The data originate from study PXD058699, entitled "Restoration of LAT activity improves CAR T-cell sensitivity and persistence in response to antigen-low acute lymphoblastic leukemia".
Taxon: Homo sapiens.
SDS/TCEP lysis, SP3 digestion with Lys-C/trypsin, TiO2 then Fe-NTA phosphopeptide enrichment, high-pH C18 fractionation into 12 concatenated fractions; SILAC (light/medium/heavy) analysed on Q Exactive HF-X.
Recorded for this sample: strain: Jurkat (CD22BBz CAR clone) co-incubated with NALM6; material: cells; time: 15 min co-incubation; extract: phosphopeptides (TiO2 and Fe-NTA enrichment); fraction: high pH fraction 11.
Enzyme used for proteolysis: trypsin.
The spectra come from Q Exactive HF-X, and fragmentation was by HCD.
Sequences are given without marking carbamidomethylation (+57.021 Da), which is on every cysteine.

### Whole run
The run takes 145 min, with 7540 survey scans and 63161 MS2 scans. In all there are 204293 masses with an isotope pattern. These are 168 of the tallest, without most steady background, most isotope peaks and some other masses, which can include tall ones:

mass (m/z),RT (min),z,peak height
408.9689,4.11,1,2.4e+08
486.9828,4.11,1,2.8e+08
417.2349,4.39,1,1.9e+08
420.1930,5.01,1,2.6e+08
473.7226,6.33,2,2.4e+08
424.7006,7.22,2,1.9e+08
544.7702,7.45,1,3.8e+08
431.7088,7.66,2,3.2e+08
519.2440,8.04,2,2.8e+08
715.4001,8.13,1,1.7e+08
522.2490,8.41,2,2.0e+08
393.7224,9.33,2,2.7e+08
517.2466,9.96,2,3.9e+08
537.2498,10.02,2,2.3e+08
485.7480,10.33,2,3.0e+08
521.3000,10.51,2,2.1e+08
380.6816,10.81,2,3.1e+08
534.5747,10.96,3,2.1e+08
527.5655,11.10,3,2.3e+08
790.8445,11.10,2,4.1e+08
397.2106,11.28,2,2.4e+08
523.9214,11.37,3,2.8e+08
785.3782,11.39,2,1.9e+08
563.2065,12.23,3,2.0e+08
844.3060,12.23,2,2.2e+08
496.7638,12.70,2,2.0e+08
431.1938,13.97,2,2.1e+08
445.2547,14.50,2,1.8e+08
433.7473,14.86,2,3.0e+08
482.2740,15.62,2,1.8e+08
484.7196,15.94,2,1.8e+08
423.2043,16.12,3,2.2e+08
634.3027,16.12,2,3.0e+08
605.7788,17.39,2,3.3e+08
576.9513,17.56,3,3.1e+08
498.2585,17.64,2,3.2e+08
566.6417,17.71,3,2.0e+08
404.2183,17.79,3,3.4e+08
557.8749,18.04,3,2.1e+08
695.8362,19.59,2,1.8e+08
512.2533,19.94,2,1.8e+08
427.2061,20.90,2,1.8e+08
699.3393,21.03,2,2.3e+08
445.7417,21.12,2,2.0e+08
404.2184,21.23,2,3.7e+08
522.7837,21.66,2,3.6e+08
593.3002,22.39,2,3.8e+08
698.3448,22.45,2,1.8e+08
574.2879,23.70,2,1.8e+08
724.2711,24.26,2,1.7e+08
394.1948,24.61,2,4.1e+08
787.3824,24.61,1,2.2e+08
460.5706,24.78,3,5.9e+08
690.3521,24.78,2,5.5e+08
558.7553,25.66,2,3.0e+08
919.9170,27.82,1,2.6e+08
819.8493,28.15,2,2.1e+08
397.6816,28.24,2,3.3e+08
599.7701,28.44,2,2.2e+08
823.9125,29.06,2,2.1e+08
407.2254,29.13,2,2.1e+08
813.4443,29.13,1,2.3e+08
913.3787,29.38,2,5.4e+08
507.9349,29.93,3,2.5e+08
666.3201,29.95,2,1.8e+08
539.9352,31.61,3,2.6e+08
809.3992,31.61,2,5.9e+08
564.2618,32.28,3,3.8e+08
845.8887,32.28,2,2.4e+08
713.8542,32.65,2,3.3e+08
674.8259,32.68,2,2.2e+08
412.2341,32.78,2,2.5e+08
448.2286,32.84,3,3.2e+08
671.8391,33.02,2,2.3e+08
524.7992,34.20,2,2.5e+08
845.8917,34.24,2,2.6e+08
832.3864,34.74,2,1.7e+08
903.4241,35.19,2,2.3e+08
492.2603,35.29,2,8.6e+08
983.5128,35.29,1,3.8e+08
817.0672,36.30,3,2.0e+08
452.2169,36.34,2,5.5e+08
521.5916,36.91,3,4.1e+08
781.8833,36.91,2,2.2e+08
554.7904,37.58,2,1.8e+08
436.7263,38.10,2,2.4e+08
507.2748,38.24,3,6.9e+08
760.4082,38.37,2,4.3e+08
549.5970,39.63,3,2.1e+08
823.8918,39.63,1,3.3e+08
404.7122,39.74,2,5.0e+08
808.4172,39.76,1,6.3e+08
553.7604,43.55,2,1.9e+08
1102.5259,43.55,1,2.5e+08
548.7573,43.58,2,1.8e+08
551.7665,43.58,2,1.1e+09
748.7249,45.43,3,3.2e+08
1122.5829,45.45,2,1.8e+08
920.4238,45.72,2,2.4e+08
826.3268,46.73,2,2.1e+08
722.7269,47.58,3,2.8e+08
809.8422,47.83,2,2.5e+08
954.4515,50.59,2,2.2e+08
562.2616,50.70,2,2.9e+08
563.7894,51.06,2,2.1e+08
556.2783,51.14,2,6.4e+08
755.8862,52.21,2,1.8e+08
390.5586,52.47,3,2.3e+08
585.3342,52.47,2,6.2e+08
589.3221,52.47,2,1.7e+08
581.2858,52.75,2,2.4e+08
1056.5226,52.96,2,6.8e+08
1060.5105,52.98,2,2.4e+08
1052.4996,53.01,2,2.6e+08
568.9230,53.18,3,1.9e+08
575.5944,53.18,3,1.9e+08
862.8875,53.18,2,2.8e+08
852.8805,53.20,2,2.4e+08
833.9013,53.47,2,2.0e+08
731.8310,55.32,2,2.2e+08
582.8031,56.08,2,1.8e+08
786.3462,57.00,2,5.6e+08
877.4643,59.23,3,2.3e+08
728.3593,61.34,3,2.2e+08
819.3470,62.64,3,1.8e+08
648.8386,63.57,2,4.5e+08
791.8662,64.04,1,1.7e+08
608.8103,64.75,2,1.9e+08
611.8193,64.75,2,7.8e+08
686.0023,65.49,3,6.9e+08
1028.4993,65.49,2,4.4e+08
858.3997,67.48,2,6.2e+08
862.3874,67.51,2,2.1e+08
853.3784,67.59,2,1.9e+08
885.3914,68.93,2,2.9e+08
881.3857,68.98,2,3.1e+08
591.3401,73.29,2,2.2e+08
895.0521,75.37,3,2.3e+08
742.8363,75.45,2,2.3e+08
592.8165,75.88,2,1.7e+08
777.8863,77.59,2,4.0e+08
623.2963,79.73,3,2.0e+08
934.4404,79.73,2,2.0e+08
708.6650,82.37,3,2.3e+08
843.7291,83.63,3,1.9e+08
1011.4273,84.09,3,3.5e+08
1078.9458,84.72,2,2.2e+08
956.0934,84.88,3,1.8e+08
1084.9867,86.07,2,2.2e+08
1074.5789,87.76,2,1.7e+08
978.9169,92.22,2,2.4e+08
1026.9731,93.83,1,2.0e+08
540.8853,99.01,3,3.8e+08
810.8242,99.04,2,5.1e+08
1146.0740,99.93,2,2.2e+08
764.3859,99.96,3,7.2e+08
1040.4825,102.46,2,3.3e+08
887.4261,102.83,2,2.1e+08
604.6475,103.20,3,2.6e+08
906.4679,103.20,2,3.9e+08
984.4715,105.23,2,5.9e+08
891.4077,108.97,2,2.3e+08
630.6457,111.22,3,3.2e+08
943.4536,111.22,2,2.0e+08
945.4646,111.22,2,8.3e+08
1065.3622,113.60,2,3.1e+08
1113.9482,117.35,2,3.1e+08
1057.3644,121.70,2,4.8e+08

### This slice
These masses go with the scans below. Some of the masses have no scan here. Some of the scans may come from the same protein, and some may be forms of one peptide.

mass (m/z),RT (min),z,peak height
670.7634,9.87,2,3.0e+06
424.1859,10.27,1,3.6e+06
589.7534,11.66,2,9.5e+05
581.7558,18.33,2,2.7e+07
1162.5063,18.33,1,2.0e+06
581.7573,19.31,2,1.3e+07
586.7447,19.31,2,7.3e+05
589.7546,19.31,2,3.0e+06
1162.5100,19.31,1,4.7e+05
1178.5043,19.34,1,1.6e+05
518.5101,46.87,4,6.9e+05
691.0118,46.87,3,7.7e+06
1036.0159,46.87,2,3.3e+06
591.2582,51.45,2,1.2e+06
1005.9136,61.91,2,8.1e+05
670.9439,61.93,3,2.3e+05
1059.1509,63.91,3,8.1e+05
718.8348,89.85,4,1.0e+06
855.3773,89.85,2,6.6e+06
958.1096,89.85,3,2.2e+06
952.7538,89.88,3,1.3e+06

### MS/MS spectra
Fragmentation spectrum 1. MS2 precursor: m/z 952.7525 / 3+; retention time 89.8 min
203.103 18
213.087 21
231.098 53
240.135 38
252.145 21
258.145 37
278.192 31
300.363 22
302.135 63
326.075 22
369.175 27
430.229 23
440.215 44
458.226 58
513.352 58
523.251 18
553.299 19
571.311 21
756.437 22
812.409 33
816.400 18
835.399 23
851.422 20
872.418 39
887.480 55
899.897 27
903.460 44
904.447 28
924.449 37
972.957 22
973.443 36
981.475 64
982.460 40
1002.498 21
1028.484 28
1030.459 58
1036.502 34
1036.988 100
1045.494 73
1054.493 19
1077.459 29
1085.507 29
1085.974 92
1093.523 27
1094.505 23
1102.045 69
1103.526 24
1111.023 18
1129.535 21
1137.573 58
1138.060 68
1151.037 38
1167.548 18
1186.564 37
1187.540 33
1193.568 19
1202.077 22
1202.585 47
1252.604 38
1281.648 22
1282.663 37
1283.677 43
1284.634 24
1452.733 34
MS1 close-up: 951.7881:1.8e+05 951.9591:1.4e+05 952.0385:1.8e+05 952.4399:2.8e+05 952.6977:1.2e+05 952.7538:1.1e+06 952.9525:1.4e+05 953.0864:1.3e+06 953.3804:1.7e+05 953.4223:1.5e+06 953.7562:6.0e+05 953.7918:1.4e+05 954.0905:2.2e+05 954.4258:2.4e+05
Ion assignments: 513.35: y4, 756.44: y6 +NE, 887.48: y7 +M, 1002.50: y8 +D, 258.15: b3 +GVT, 458.23: b5 +EA, 571.31: b6 +I, 816.40: y13-H3PO4^2, 899.90: y14-H3PO4^2, 973.44: y15-H3PO4^2, 1030.46: y16-H3PO4^2, 1151.04: y18-H3PO4^2, 240.14: b3-H2O, 369.18: b4-H2O, 440.22: b5-H2O, 553.30: b6-H2O, 430.23: a5, 302.14: int. TEA
Leading candidate: GVTEAIQNFS(ph)FRS(ph)QEDMNEPLKR
Reliability: almost certain, 99%
From: CLIP-associating protein 2 (CLASP2, O75122)

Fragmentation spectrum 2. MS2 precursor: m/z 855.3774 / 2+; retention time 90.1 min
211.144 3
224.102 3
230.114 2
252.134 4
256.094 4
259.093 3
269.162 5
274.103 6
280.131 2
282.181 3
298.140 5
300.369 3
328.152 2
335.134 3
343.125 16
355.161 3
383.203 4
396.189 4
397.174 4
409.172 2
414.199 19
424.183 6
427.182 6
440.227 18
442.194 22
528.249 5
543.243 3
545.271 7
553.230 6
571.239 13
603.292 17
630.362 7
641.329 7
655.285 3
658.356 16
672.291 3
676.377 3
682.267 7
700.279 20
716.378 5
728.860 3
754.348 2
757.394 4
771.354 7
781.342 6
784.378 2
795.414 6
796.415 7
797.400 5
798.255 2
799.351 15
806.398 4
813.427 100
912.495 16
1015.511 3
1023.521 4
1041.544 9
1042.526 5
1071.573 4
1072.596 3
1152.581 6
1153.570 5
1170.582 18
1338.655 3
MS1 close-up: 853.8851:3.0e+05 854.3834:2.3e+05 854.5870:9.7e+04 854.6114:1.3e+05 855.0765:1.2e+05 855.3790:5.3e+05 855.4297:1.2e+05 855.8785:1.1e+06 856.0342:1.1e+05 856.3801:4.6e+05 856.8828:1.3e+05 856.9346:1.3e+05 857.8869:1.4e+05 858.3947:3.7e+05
Ion assignments: 269.16: y2 +LH, 383.20: y3 +N, 440.23: y4 +G, 603.29: y5 +Y, 716.38: y6 +L, 813.43: y7 +P, 912.50: y8 +V, 1041.54: y9 +E, 1170.58: y10 +E, 274.10: b3 +SGE, 798.26: b7, 1023.52: y9-H2O, 1152.58: y10-H2O, 1153.57: y10-NH3, 1338.66: y12-H3PO4, 256.09: b3-H2O, 343.13: b4-H3PO4, 442.19: b5-H3PO4, 571.24: b6-H3PO4, 700.28: b7-H3PO4, 799.35: b8-H3PO4, 806.40: parent-H3PO4^2, 211.14: int. PL, 259.09: int. EE, 335.13: int. YGN, 545.27: int. PLYGN, 658.36: int. PLYGNL
Leading candidate: SGES(ph)VEEVPLYGNLH
Reliability: highly likely, 95%
From: Signaling threshold-regulating transmembrane adapter 1 (SIT1, Q9Y3P8)

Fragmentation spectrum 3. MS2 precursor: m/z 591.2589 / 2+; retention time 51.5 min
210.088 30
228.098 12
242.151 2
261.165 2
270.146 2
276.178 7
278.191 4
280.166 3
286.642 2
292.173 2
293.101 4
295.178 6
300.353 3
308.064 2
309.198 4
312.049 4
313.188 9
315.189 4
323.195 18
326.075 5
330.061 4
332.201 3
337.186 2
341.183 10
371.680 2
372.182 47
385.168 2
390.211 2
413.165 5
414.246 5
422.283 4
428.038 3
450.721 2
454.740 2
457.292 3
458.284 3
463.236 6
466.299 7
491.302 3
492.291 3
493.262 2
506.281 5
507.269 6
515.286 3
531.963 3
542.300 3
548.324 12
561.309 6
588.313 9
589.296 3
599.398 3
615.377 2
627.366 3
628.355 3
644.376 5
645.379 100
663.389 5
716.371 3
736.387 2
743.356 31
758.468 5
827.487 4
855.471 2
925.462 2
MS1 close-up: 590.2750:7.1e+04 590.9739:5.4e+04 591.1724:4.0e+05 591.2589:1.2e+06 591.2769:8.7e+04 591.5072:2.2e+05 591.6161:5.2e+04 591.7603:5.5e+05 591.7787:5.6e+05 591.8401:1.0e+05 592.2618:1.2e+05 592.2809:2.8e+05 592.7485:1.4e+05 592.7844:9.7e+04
Ion assignments: 309.20: y2 +QR(+6), 422.28: y3 +L, 743.36: y6 +PGS(ph), 372.18: y6^2, 326.08: b3 +ASS(ph), 292.17: y2-NH3, 491.30: y4-H3PO4, 548.32: y5-H3PO4, 645.38: y6-H3PO4, 323.20: y6-H3PO4^2, 758.47: y7-H3PO4, 925.46: y8-H3PO4, 463.24: y8-H3PO4^2, 228.10: b3-H3PO4, 308.06: b3-H2O, 341.18: b4-H3PO4, 242.15: int. LQ
Leading candidate: ASS(ph)LPGS(ph)LQR(+6)
Reliability: highly likely, 85%
Alternative assignments: AS(ph)SLPGS(ph)LQR(+6) [less likely, 15%]
From: CLIP-associating protein 2 (CLASP2, O75122)

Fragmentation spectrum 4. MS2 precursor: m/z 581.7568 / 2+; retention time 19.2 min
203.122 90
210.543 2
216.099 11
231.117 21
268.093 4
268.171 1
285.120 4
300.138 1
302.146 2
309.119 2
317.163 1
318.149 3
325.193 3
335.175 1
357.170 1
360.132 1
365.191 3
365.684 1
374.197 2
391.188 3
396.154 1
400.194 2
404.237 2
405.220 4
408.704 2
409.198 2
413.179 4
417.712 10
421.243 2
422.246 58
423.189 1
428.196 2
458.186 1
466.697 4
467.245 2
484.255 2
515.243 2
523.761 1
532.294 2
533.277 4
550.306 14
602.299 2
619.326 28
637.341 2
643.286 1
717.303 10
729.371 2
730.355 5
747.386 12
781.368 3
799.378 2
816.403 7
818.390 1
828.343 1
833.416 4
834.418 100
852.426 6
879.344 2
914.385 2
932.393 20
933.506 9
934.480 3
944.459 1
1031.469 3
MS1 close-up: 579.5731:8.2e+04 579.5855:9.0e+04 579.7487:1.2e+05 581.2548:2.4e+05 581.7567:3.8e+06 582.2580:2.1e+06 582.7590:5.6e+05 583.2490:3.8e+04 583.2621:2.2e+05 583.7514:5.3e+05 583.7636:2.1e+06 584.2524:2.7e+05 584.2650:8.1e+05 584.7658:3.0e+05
Ion assignments: 268.17: y2 +SR(+6), 325.19: y3 +G, 422.25: y4 +P, 550.31: y5 +Q, 717.30: y6 +S(ph), 423.19: y7^2 +Q, 932.39: y8 +S, 466.70: y8^2, 1031.47: y9 +V, 231.12: b2 +MV, 318.15: b3 +S, 404.24: y4-H2O, 405.22: y4-NH3, 532.29: y5-H2O, 533.28: y5-NH3, 619.33: y6-H3PO4, 747.39: y7-H3PO4, 828.34: y7-NH3, 374.20: y7-H3PO4^2, 834.42: y8-H3PO4, 914.39: y8-H2O, 417.71: y8-H3PO4^2, 458.19: y8-NH3^2, 467.25: y9-H3PO4^2, 300.14: b3-H2O, 428.20: b4-H2O, 643.29: b6-H3PO4, 203.12: a2, 216.10: int. SQ
Leading candidate: MVSQS(ph)QPGSR(+6)
Reliability: almost certain, 99%
From: CLIP-associating protein 2 (CLASP2, O75122)

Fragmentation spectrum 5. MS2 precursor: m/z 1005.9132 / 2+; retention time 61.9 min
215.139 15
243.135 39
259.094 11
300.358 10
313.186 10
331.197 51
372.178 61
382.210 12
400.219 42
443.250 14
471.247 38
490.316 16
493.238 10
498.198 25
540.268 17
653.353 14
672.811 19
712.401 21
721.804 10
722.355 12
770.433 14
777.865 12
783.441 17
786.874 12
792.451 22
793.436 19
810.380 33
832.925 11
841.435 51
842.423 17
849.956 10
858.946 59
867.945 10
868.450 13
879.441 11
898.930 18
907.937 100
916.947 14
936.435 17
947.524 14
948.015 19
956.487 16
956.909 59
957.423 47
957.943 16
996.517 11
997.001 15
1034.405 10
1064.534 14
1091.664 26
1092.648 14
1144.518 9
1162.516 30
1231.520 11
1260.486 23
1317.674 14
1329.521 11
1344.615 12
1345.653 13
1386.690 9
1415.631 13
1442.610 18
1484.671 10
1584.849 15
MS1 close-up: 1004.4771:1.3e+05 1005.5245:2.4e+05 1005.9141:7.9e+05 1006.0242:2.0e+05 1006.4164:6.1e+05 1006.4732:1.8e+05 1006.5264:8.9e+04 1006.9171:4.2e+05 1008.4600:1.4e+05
Ion assignments: 331.20: y3 +PSK, 498.20: y4 +S(ph), 810.38: y7 +PSK, 1034.41: y9 +GS(ph), 1260.49: y11 +PE, 243.14: b2 +IE, 372.18: b3 +E, 471.25: b4 +V, 313.19: y3-H2O, 400.22: y4-H3PO4, 712.40: y7-H3PO4, 1162.52: y11-H3PO4, 1329.52: y12-H3PO4, 1442.61: y13-H3PO4, 721.80: y13-H3PO4^2, 653.35: b6-H3PO4, 879.44: b8-H3PO4, 215.14: a2, 443.25: a4, 259.09: int. EE
Leading candidate: IEEVLS(ph)PEGS(ph)PSKS(ph)PSK
Reliability: highly likely, 95%
From: Gamma-adducin (ADD3, Q9UEY8)

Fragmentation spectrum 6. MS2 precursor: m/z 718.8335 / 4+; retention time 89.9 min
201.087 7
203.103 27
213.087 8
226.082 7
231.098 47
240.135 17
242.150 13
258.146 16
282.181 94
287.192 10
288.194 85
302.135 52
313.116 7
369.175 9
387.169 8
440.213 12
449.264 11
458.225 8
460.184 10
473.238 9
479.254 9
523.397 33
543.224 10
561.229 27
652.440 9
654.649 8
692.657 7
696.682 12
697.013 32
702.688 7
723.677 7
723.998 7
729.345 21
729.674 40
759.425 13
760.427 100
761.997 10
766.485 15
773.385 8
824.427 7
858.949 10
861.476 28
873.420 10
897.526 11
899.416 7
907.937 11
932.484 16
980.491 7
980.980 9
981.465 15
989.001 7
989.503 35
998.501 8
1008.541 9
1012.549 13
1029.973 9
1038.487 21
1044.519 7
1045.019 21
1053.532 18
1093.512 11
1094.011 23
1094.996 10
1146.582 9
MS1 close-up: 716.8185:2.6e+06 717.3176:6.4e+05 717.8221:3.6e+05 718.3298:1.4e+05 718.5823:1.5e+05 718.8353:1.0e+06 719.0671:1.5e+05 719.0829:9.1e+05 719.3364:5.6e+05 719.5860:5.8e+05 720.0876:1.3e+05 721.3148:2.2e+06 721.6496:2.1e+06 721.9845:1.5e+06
Ion assignments: 523.40: y4, 652.44: y5 +E, 766.49: y6 +N, 897.53: y7 +M, 449.26: y7^2, 1012.55: y8 +D, 873.42: y13^2, 258.15: b3 +GVT, 458.23: b5 +EA, 824.43: y13-H3PO4^2, 907.94: y14-H3PO4^2, 981.47: y15-H3PO4^2, 1038.49: y16-H3PO4^2, 240.14: b3-H2O, 369.18: b4-H2O, 440.21: b5-H2O
Leading candidate: GVTEAIQNFS(ph)FR(+6)S(ph)QEDMNEPLK(+4)R(+6)
Reliability: almost certain, 99%
From: CLIP-associating protein 2 (CLASP2, O75122)

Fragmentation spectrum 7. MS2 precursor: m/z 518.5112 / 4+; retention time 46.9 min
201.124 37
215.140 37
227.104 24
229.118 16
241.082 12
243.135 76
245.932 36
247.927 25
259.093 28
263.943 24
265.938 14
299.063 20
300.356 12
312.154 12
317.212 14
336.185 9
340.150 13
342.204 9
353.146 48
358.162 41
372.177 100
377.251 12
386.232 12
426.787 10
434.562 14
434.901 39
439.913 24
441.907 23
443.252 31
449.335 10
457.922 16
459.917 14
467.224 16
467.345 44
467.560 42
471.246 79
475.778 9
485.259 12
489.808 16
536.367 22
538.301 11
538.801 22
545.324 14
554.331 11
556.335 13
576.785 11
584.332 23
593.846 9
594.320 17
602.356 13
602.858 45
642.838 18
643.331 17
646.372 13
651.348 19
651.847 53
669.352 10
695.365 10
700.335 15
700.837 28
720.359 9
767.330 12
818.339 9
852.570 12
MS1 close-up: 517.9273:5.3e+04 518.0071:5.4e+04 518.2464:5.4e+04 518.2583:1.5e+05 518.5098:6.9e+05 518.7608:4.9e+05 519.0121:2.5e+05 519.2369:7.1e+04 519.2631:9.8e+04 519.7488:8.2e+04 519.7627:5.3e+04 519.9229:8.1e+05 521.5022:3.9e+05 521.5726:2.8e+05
Relative to scan 5, this peptide measures about 60.20 Da heavier. Shared peaks include that scan's b2, b3 and b4.
Ion assignments: 467.35: y4, 475.78: y8^2, 700.84: y12^2, 467.56: y12^3, 243.14: b2 +IE, 372.18: b3 +E, 471.25: b4 +V, 584.33: b5 +L, 449.34: y4-H2O, 536.37: y5-H3PO4, 852.57: y8-H3PO4, 426.79: y8-H3PO4^2, 538.80: y10-H3PO4^2, 651.85: y12-H3PO4^2, 695.37: y13-H3PO4^2, 215.14: a2, 443.25: a4, 556.34: a5, 317.21: int. PSK(+4), 340.15: int. EEV-H2O, 342.20: int. EVL, 358.16: int. EEV
Leading candidate: IEEVLSPEGS(ph)PSK(+4)S(ph)PSK(+4)K(+4)
Reliability: highly likely, 90%
Alternative assignments: IEEVLSPEGS(ph)PS(ph)K(+4)SPSK(+4)K(+4) [less likely, 5%]
From: Gamma-adducin (ADD3, Q9UEY8)

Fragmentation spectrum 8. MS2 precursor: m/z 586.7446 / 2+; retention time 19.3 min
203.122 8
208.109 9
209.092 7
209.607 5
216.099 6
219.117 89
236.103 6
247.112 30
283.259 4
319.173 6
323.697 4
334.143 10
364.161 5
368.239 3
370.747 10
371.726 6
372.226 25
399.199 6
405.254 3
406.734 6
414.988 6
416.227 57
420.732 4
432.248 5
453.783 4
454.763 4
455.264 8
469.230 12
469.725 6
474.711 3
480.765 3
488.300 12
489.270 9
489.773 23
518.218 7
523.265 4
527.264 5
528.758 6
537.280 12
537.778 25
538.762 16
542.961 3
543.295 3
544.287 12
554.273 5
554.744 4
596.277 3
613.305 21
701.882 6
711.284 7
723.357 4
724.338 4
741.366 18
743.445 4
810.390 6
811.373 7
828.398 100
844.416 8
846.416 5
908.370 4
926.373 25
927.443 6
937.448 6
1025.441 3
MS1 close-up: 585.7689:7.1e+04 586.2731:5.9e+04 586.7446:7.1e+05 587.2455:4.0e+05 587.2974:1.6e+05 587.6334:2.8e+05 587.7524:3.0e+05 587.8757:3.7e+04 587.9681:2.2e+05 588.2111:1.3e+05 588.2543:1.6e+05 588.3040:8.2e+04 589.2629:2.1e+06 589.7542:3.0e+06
Ion assignments: 319.17: y3 +GSR, 416.23: y4 +P, 544.29: y5 +Q, 711.28: y6 +S(ph), 926.37: y8 +SQ, 1025.44: y9 +V, 247.11: b2 +M(ox)V, 334.14: b3 +S, 399.20: y4-NH3, 527.26: y5-NH3, 613.31: y6-H3PO4, 741.37: y7-H3PO4, 828.40: y8-H3PO4, 908.37: y8-H2O, 219.12: a2, 554.74: parent-CH4SO^2, 216.10: int. SQ
Leading candidate: M(ox)VSQS(ph)QPGSR
Reliability: almost certain, 99%
From: CLIP-associating protein 2 (CLASP2, O75122)

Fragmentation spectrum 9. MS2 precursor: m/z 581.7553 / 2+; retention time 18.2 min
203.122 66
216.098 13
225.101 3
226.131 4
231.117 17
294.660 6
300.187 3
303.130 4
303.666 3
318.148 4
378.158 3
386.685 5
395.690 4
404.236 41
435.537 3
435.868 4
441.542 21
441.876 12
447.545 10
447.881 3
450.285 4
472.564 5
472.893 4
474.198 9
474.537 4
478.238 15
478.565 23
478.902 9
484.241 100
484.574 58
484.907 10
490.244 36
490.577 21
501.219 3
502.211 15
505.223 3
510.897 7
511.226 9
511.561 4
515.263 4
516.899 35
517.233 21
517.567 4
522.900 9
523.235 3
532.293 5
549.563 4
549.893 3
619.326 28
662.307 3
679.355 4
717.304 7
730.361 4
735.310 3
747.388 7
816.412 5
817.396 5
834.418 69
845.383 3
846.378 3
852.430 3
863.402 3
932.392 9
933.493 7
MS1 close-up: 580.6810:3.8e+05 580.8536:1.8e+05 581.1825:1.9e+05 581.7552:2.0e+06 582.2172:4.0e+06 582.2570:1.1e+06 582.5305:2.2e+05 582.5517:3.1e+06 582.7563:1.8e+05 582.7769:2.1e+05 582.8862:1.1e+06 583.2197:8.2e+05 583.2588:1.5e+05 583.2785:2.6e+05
Same precursor as scan 4. A modification may sit on another residue here, which would move the fragments between the two sites. Shared peaks include that scan's b2, b3, y6 and y8.
Ion assignments: 502.21: y4, 717.30: y6 +SQ, 932.39: y8 +SQ, 231.12: b2 +MV, 318.15: b3 +S, 404.24: y4-H3PO4, 532.29: y5-H3PO4, 619.33: y6-H3PO4, 747.39: y7-H3PO4, 834.42: y8-H3PO4, 933.49: y9-H3PO4, 203.12: a2, 303.13: int. SQS
Leading candidate: MVSQSQPGS(ph)R(+6)
Reliability: almost certain, 99%
From: CLIP-associating protein 2 (CLASP2, O75122)

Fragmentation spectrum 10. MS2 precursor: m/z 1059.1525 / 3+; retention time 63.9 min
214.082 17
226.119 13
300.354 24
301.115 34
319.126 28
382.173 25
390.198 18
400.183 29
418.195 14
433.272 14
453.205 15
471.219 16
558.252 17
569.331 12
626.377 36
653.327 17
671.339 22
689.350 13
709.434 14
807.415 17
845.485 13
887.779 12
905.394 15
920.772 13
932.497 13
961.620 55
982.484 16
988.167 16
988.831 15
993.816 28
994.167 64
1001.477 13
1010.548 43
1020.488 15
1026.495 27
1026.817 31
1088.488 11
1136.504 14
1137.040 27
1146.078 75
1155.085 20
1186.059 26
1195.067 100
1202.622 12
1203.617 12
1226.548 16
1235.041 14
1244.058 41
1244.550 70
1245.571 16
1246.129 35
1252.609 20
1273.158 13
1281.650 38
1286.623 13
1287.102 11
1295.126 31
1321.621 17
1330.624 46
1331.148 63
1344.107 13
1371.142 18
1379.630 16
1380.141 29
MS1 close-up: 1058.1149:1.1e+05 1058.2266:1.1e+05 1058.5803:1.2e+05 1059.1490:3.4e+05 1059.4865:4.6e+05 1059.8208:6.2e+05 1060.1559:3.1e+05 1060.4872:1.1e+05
Ion assignments: none
Leading candidate: none found

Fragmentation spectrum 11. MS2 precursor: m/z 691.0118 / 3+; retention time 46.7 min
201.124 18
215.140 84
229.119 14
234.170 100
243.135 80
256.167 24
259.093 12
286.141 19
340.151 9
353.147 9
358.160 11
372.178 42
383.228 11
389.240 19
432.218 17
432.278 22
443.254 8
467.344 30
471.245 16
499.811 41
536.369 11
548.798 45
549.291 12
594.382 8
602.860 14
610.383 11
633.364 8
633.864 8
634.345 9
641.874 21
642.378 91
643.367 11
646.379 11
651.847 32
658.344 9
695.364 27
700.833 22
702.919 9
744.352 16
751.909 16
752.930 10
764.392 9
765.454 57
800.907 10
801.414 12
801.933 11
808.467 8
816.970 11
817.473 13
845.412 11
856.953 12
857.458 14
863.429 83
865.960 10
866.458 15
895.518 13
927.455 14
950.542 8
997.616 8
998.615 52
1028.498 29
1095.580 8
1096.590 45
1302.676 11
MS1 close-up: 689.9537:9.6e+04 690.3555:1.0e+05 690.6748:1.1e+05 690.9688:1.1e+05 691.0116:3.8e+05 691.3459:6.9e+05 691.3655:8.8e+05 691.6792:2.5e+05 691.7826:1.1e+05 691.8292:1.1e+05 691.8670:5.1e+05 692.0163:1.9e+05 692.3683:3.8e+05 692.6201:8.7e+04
The same neutral mass as scan 7, at another charge and at about the same time. The peaks in common include that scan's b2, b3, b4, y4 and y12^2.
Ion assignments: 467.34: y4, 634.35: y5 +S(ph), 950.54: y8 +PSK(+4), 700.83: y12^2, 744.35: y13^2 +S, 243.14: b2 +IE, 372.18: b3 +E, 471.25: b4 +V, 536.37: y5-H3PO4, 1302.68: y12-H3PO4, 651.85: y12-H3PO4^2, 695.36: y13-H3PO4^2, 751.91: y14-H3PO4^2, 865.96: y16-H3PO4^2, 215.14: a2, 443.25: a4, 658.34: parent-H3PO4^3, 340.15: int. EEV-H2O, 358.16: int. EEV, 866.46: y16-H3PO4^2 isotope
Leading candidate: IEEVLSPEGS(ph)PSK(+4)S(ph)PSK(+4)K(+4)
Reliability: more likely than not, 80%
Alternative assignments: IEEVLSPEGSPS(ph)K(+4)S(ph)PSK(+4)K(+4) [less likely, 10%]
From: Gamma-adducin (ADD3, Q9UEY8)

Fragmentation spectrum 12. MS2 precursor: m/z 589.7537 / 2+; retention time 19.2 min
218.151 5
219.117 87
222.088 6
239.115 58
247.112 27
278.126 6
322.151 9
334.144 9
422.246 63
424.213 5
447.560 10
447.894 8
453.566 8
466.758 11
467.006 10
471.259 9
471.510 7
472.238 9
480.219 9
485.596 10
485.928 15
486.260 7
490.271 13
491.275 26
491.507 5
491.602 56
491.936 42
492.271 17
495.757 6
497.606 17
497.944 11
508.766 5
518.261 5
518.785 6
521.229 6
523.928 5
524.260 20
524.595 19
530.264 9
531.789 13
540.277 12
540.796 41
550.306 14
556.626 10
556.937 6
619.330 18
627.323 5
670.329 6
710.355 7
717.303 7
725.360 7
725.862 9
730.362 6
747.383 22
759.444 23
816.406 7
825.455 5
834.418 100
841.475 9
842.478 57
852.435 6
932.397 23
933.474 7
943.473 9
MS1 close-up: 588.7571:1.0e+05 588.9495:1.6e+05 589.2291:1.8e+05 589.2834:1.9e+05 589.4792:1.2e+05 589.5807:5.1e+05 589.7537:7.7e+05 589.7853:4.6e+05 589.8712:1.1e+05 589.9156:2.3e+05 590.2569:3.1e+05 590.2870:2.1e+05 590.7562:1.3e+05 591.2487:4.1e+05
Compared with scan 8, this peptide measures about 6.02 Da heavier. Shared peaks include scan 8's b2 and b3. Moved by the same mass: that scan's y4 to 422.25, y5 to 550.31, y6 to 717.30, y8 to 932.40.
Ion assignments: 422.25: y4, 550.31: y5 +Q, 717.30: y6 +S(ph), 932.40: y8 +SQ, 247.11: b2 +M(ox)V, 334.14: b3 +S, 619.33: y6-H3PO4, 747.38: y7-H3PO4, 834.42: y8-H3PO4, 219.12: a2
Leading candidate: M(ox)VSQS(ph)QPGSR(+6)
Reliability: almost certain, 99%
From: CLIP-associating protein 2 (CLASP2, O75122)

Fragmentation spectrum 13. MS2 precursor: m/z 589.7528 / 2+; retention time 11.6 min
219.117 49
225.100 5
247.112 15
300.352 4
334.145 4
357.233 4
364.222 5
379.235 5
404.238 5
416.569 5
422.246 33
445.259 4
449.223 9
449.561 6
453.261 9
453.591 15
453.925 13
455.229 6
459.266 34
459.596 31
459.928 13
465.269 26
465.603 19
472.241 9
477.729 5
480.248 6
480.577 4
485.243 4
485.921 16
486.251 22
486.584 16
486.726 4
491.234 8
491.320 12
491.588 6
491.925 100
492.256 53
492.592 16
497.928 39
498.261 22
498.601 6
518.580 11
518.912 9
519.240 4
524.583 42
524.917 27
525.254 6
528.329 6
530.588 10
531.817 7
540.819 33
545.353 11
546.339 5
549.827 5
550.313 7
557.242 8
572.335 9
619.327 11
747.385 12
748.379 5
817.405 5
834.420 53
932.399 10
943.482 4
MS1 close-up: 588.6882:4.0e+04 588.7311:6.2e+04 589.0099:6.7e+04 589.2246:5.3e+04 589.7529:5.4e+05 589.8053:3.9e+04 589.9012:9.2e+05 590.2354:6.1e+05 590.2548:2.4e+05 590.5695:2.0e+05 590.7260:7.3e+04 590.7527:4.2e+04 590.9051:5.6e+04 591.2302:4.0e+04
The same precursor as scan 12, but 8 min earlier. Recurring here: scan 12's b2, b3, y4, y5 and y8.
Ion assignments: 422.25: y4, 550.31: y5 +Q, 932.40: y8 +SQS(ph), 247.11: b2 +M(ox)V, 334.15: b3 +S, 404.24: y4-H2O, 619.33: y6-H3PO4, 747.39: y7-H3PO4, 834.42: y8-H3PO4, 219.12: a2
Leading candidate: M(ox)VSQS(ph)QPGSR(+6)
Reliability: almost certain, 98%
From: CLIP-associating protein 2 (CLASP2, O75122)

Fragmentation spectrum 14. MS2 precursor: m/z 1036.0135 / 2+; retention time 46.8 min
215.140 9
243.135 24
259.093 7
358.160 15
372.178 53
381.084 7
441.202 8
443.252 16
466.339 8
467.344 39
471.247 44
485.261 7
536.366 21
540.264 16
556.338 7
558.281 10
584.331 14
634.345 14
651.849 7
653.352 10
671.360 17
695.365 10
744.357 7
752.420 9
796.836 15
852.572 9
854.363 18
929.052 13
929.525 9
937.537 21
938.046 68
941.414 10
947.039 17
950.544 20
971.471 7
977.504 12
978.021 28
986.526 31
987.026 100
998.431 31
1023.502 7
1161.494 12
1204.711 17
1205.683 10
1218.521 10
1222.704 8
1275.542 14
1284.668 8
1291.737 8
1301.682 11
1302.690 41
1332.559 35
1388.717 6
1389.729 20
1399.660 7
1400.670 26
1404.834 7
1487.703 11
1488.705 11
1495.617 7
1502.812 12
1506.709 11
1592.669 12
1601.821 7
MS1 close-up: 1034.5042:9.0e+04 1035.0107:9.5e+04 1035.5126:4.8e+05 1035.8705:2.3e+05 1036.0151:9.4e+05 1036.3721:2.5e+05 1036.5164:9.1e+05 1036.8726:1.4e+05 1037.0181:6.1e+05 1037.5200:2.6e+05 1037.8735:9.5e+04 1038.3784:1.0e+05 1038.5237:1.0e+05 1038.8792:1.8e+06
The same neutral mass as scan 7, in a different charge state and at about the same time. Shared peaks include scan 7's b2, b3, b4, b5 and y4.
Ion assignments: 467.34: y4, 634.35: y5 +S(ph), 950.54: y8 +PSK(+4), 1400.67: y12, 1487.70: y13 +S, 744.36: y13^2, 243.14: b2 +IE, 372.18: b3 +E, 471.25: b4 +V, 584.33: b5 +L, 671.36: b6 +S, 1218.52: b11, 536.37: y5-H3PO4, 852.57: y8-H3PO4, 1302.69: y12-H3PO4, 651.85: y12-H3PO4^2, 1389.73: y13-H3PO4, 695.37: y13-H3PO4^2, 1502.81: y14-H3PO4, 653.35: b6-H2O, 1023.50: b10-H3PO4, 1506.71: b14-H3PO4, 215.14: a2, 443.25: a4, 556.34: a5, 987.03: parent-H3PO4^2, 259.09: int. EE, 358.16: int. EEV, 1488.71: y13 isotope
Leading candidate: IEEVLSPEGS(ph)PSK(+4)S(ph)PSK(+4)K(+4)
Reliability: almost certain, 98%
From: Gamma-adducin (ADD3, Q9UEY8)

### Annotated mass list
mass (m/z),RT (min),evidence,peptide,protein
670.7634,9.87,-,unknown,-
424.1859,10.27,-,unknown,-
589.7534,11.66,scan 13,M(ox)VSQS(ph)QPGSR(+6),CLASP2
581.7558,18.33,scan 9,MVSQSQPGS(ph)R(+6),CLASP2
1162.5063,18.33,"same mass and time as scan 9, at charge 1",MVSQSQPGS(ph)R(+6),CLASP2
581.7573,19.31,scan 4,MVSQS(ph)QPGSR(+6),CLASP2
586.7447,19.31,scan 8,M(ox)VSQS(ph)QPGSR,CLASP2
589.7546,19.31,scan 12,M(ox)VSQS(ph)QPGSR(+6),CLASP2
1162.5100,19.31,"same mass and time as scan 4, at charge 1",MVSQS(ph)QPGSR(+6),CLASP2
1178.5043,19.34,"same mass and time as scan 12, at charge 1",M(ox)VSQS(ph)QPGSR(+6),CLASP2
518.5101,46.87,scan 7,IEEVLSPEGS(ph)PSK(+4)S(ph)PSK(+4)K(+4) (site uncertain),ADD3
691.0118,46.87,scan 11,IEEVLSPEGS(ph)PSK(+4)S(ph)PSK(+4)K(+4) (site uncertain),ADD3
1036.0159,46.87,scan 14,IEEVLSPEGS(ph)PSK(+4)S(ph)PSK(+4)K(+4),ADD3
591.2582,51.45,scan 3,ASS(ph)LPGS(ph)LQR(+6) (site uncertain),CLASP2
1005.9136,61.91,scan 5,IEEVLS(ph)PEGS(ph)PSKS(ph)PSK,ADD3
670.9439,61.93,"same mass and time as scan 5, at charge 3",IEEVLS(ph)PEGS(ph)PSKS(ph)PSK,ADD3
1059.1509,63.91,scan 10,unknown,-
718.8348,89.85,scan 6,GVTEAIQNFS(ph)FR(+6)S(ph)QEDMNEPLK(+4)R(+6),CLASP2
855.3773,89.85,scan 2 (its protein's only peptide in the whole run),SGES(ph)VEEVPLYGNLH,SIT1 (rests on one peptide)
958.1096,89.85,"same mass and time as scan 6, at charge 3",GVTEAIQNFS(ph)FR(+6)S(ph)QEDMNEPLK(+4)R(+6),CLASP2
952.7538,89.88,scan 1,GVTEAIQNFS(ph)FRS(ph)QEDMNEPLKR,CLASP2

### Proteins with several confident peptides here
- Scans 1, 3, 4, 6, 8, 9, 12 and 13: 3 peptides of CLIP-associating protein 2 (CLASP2, O75122). These scans cover residues 358-367, 451-460 and 943-965 of its 1294 residues.
- Scans 5, 7, 11 and 14: 2 peptides of Gamma-adducin (ADD3, Q9UEY8). These scans cover residues 668-685 of its 706 residues.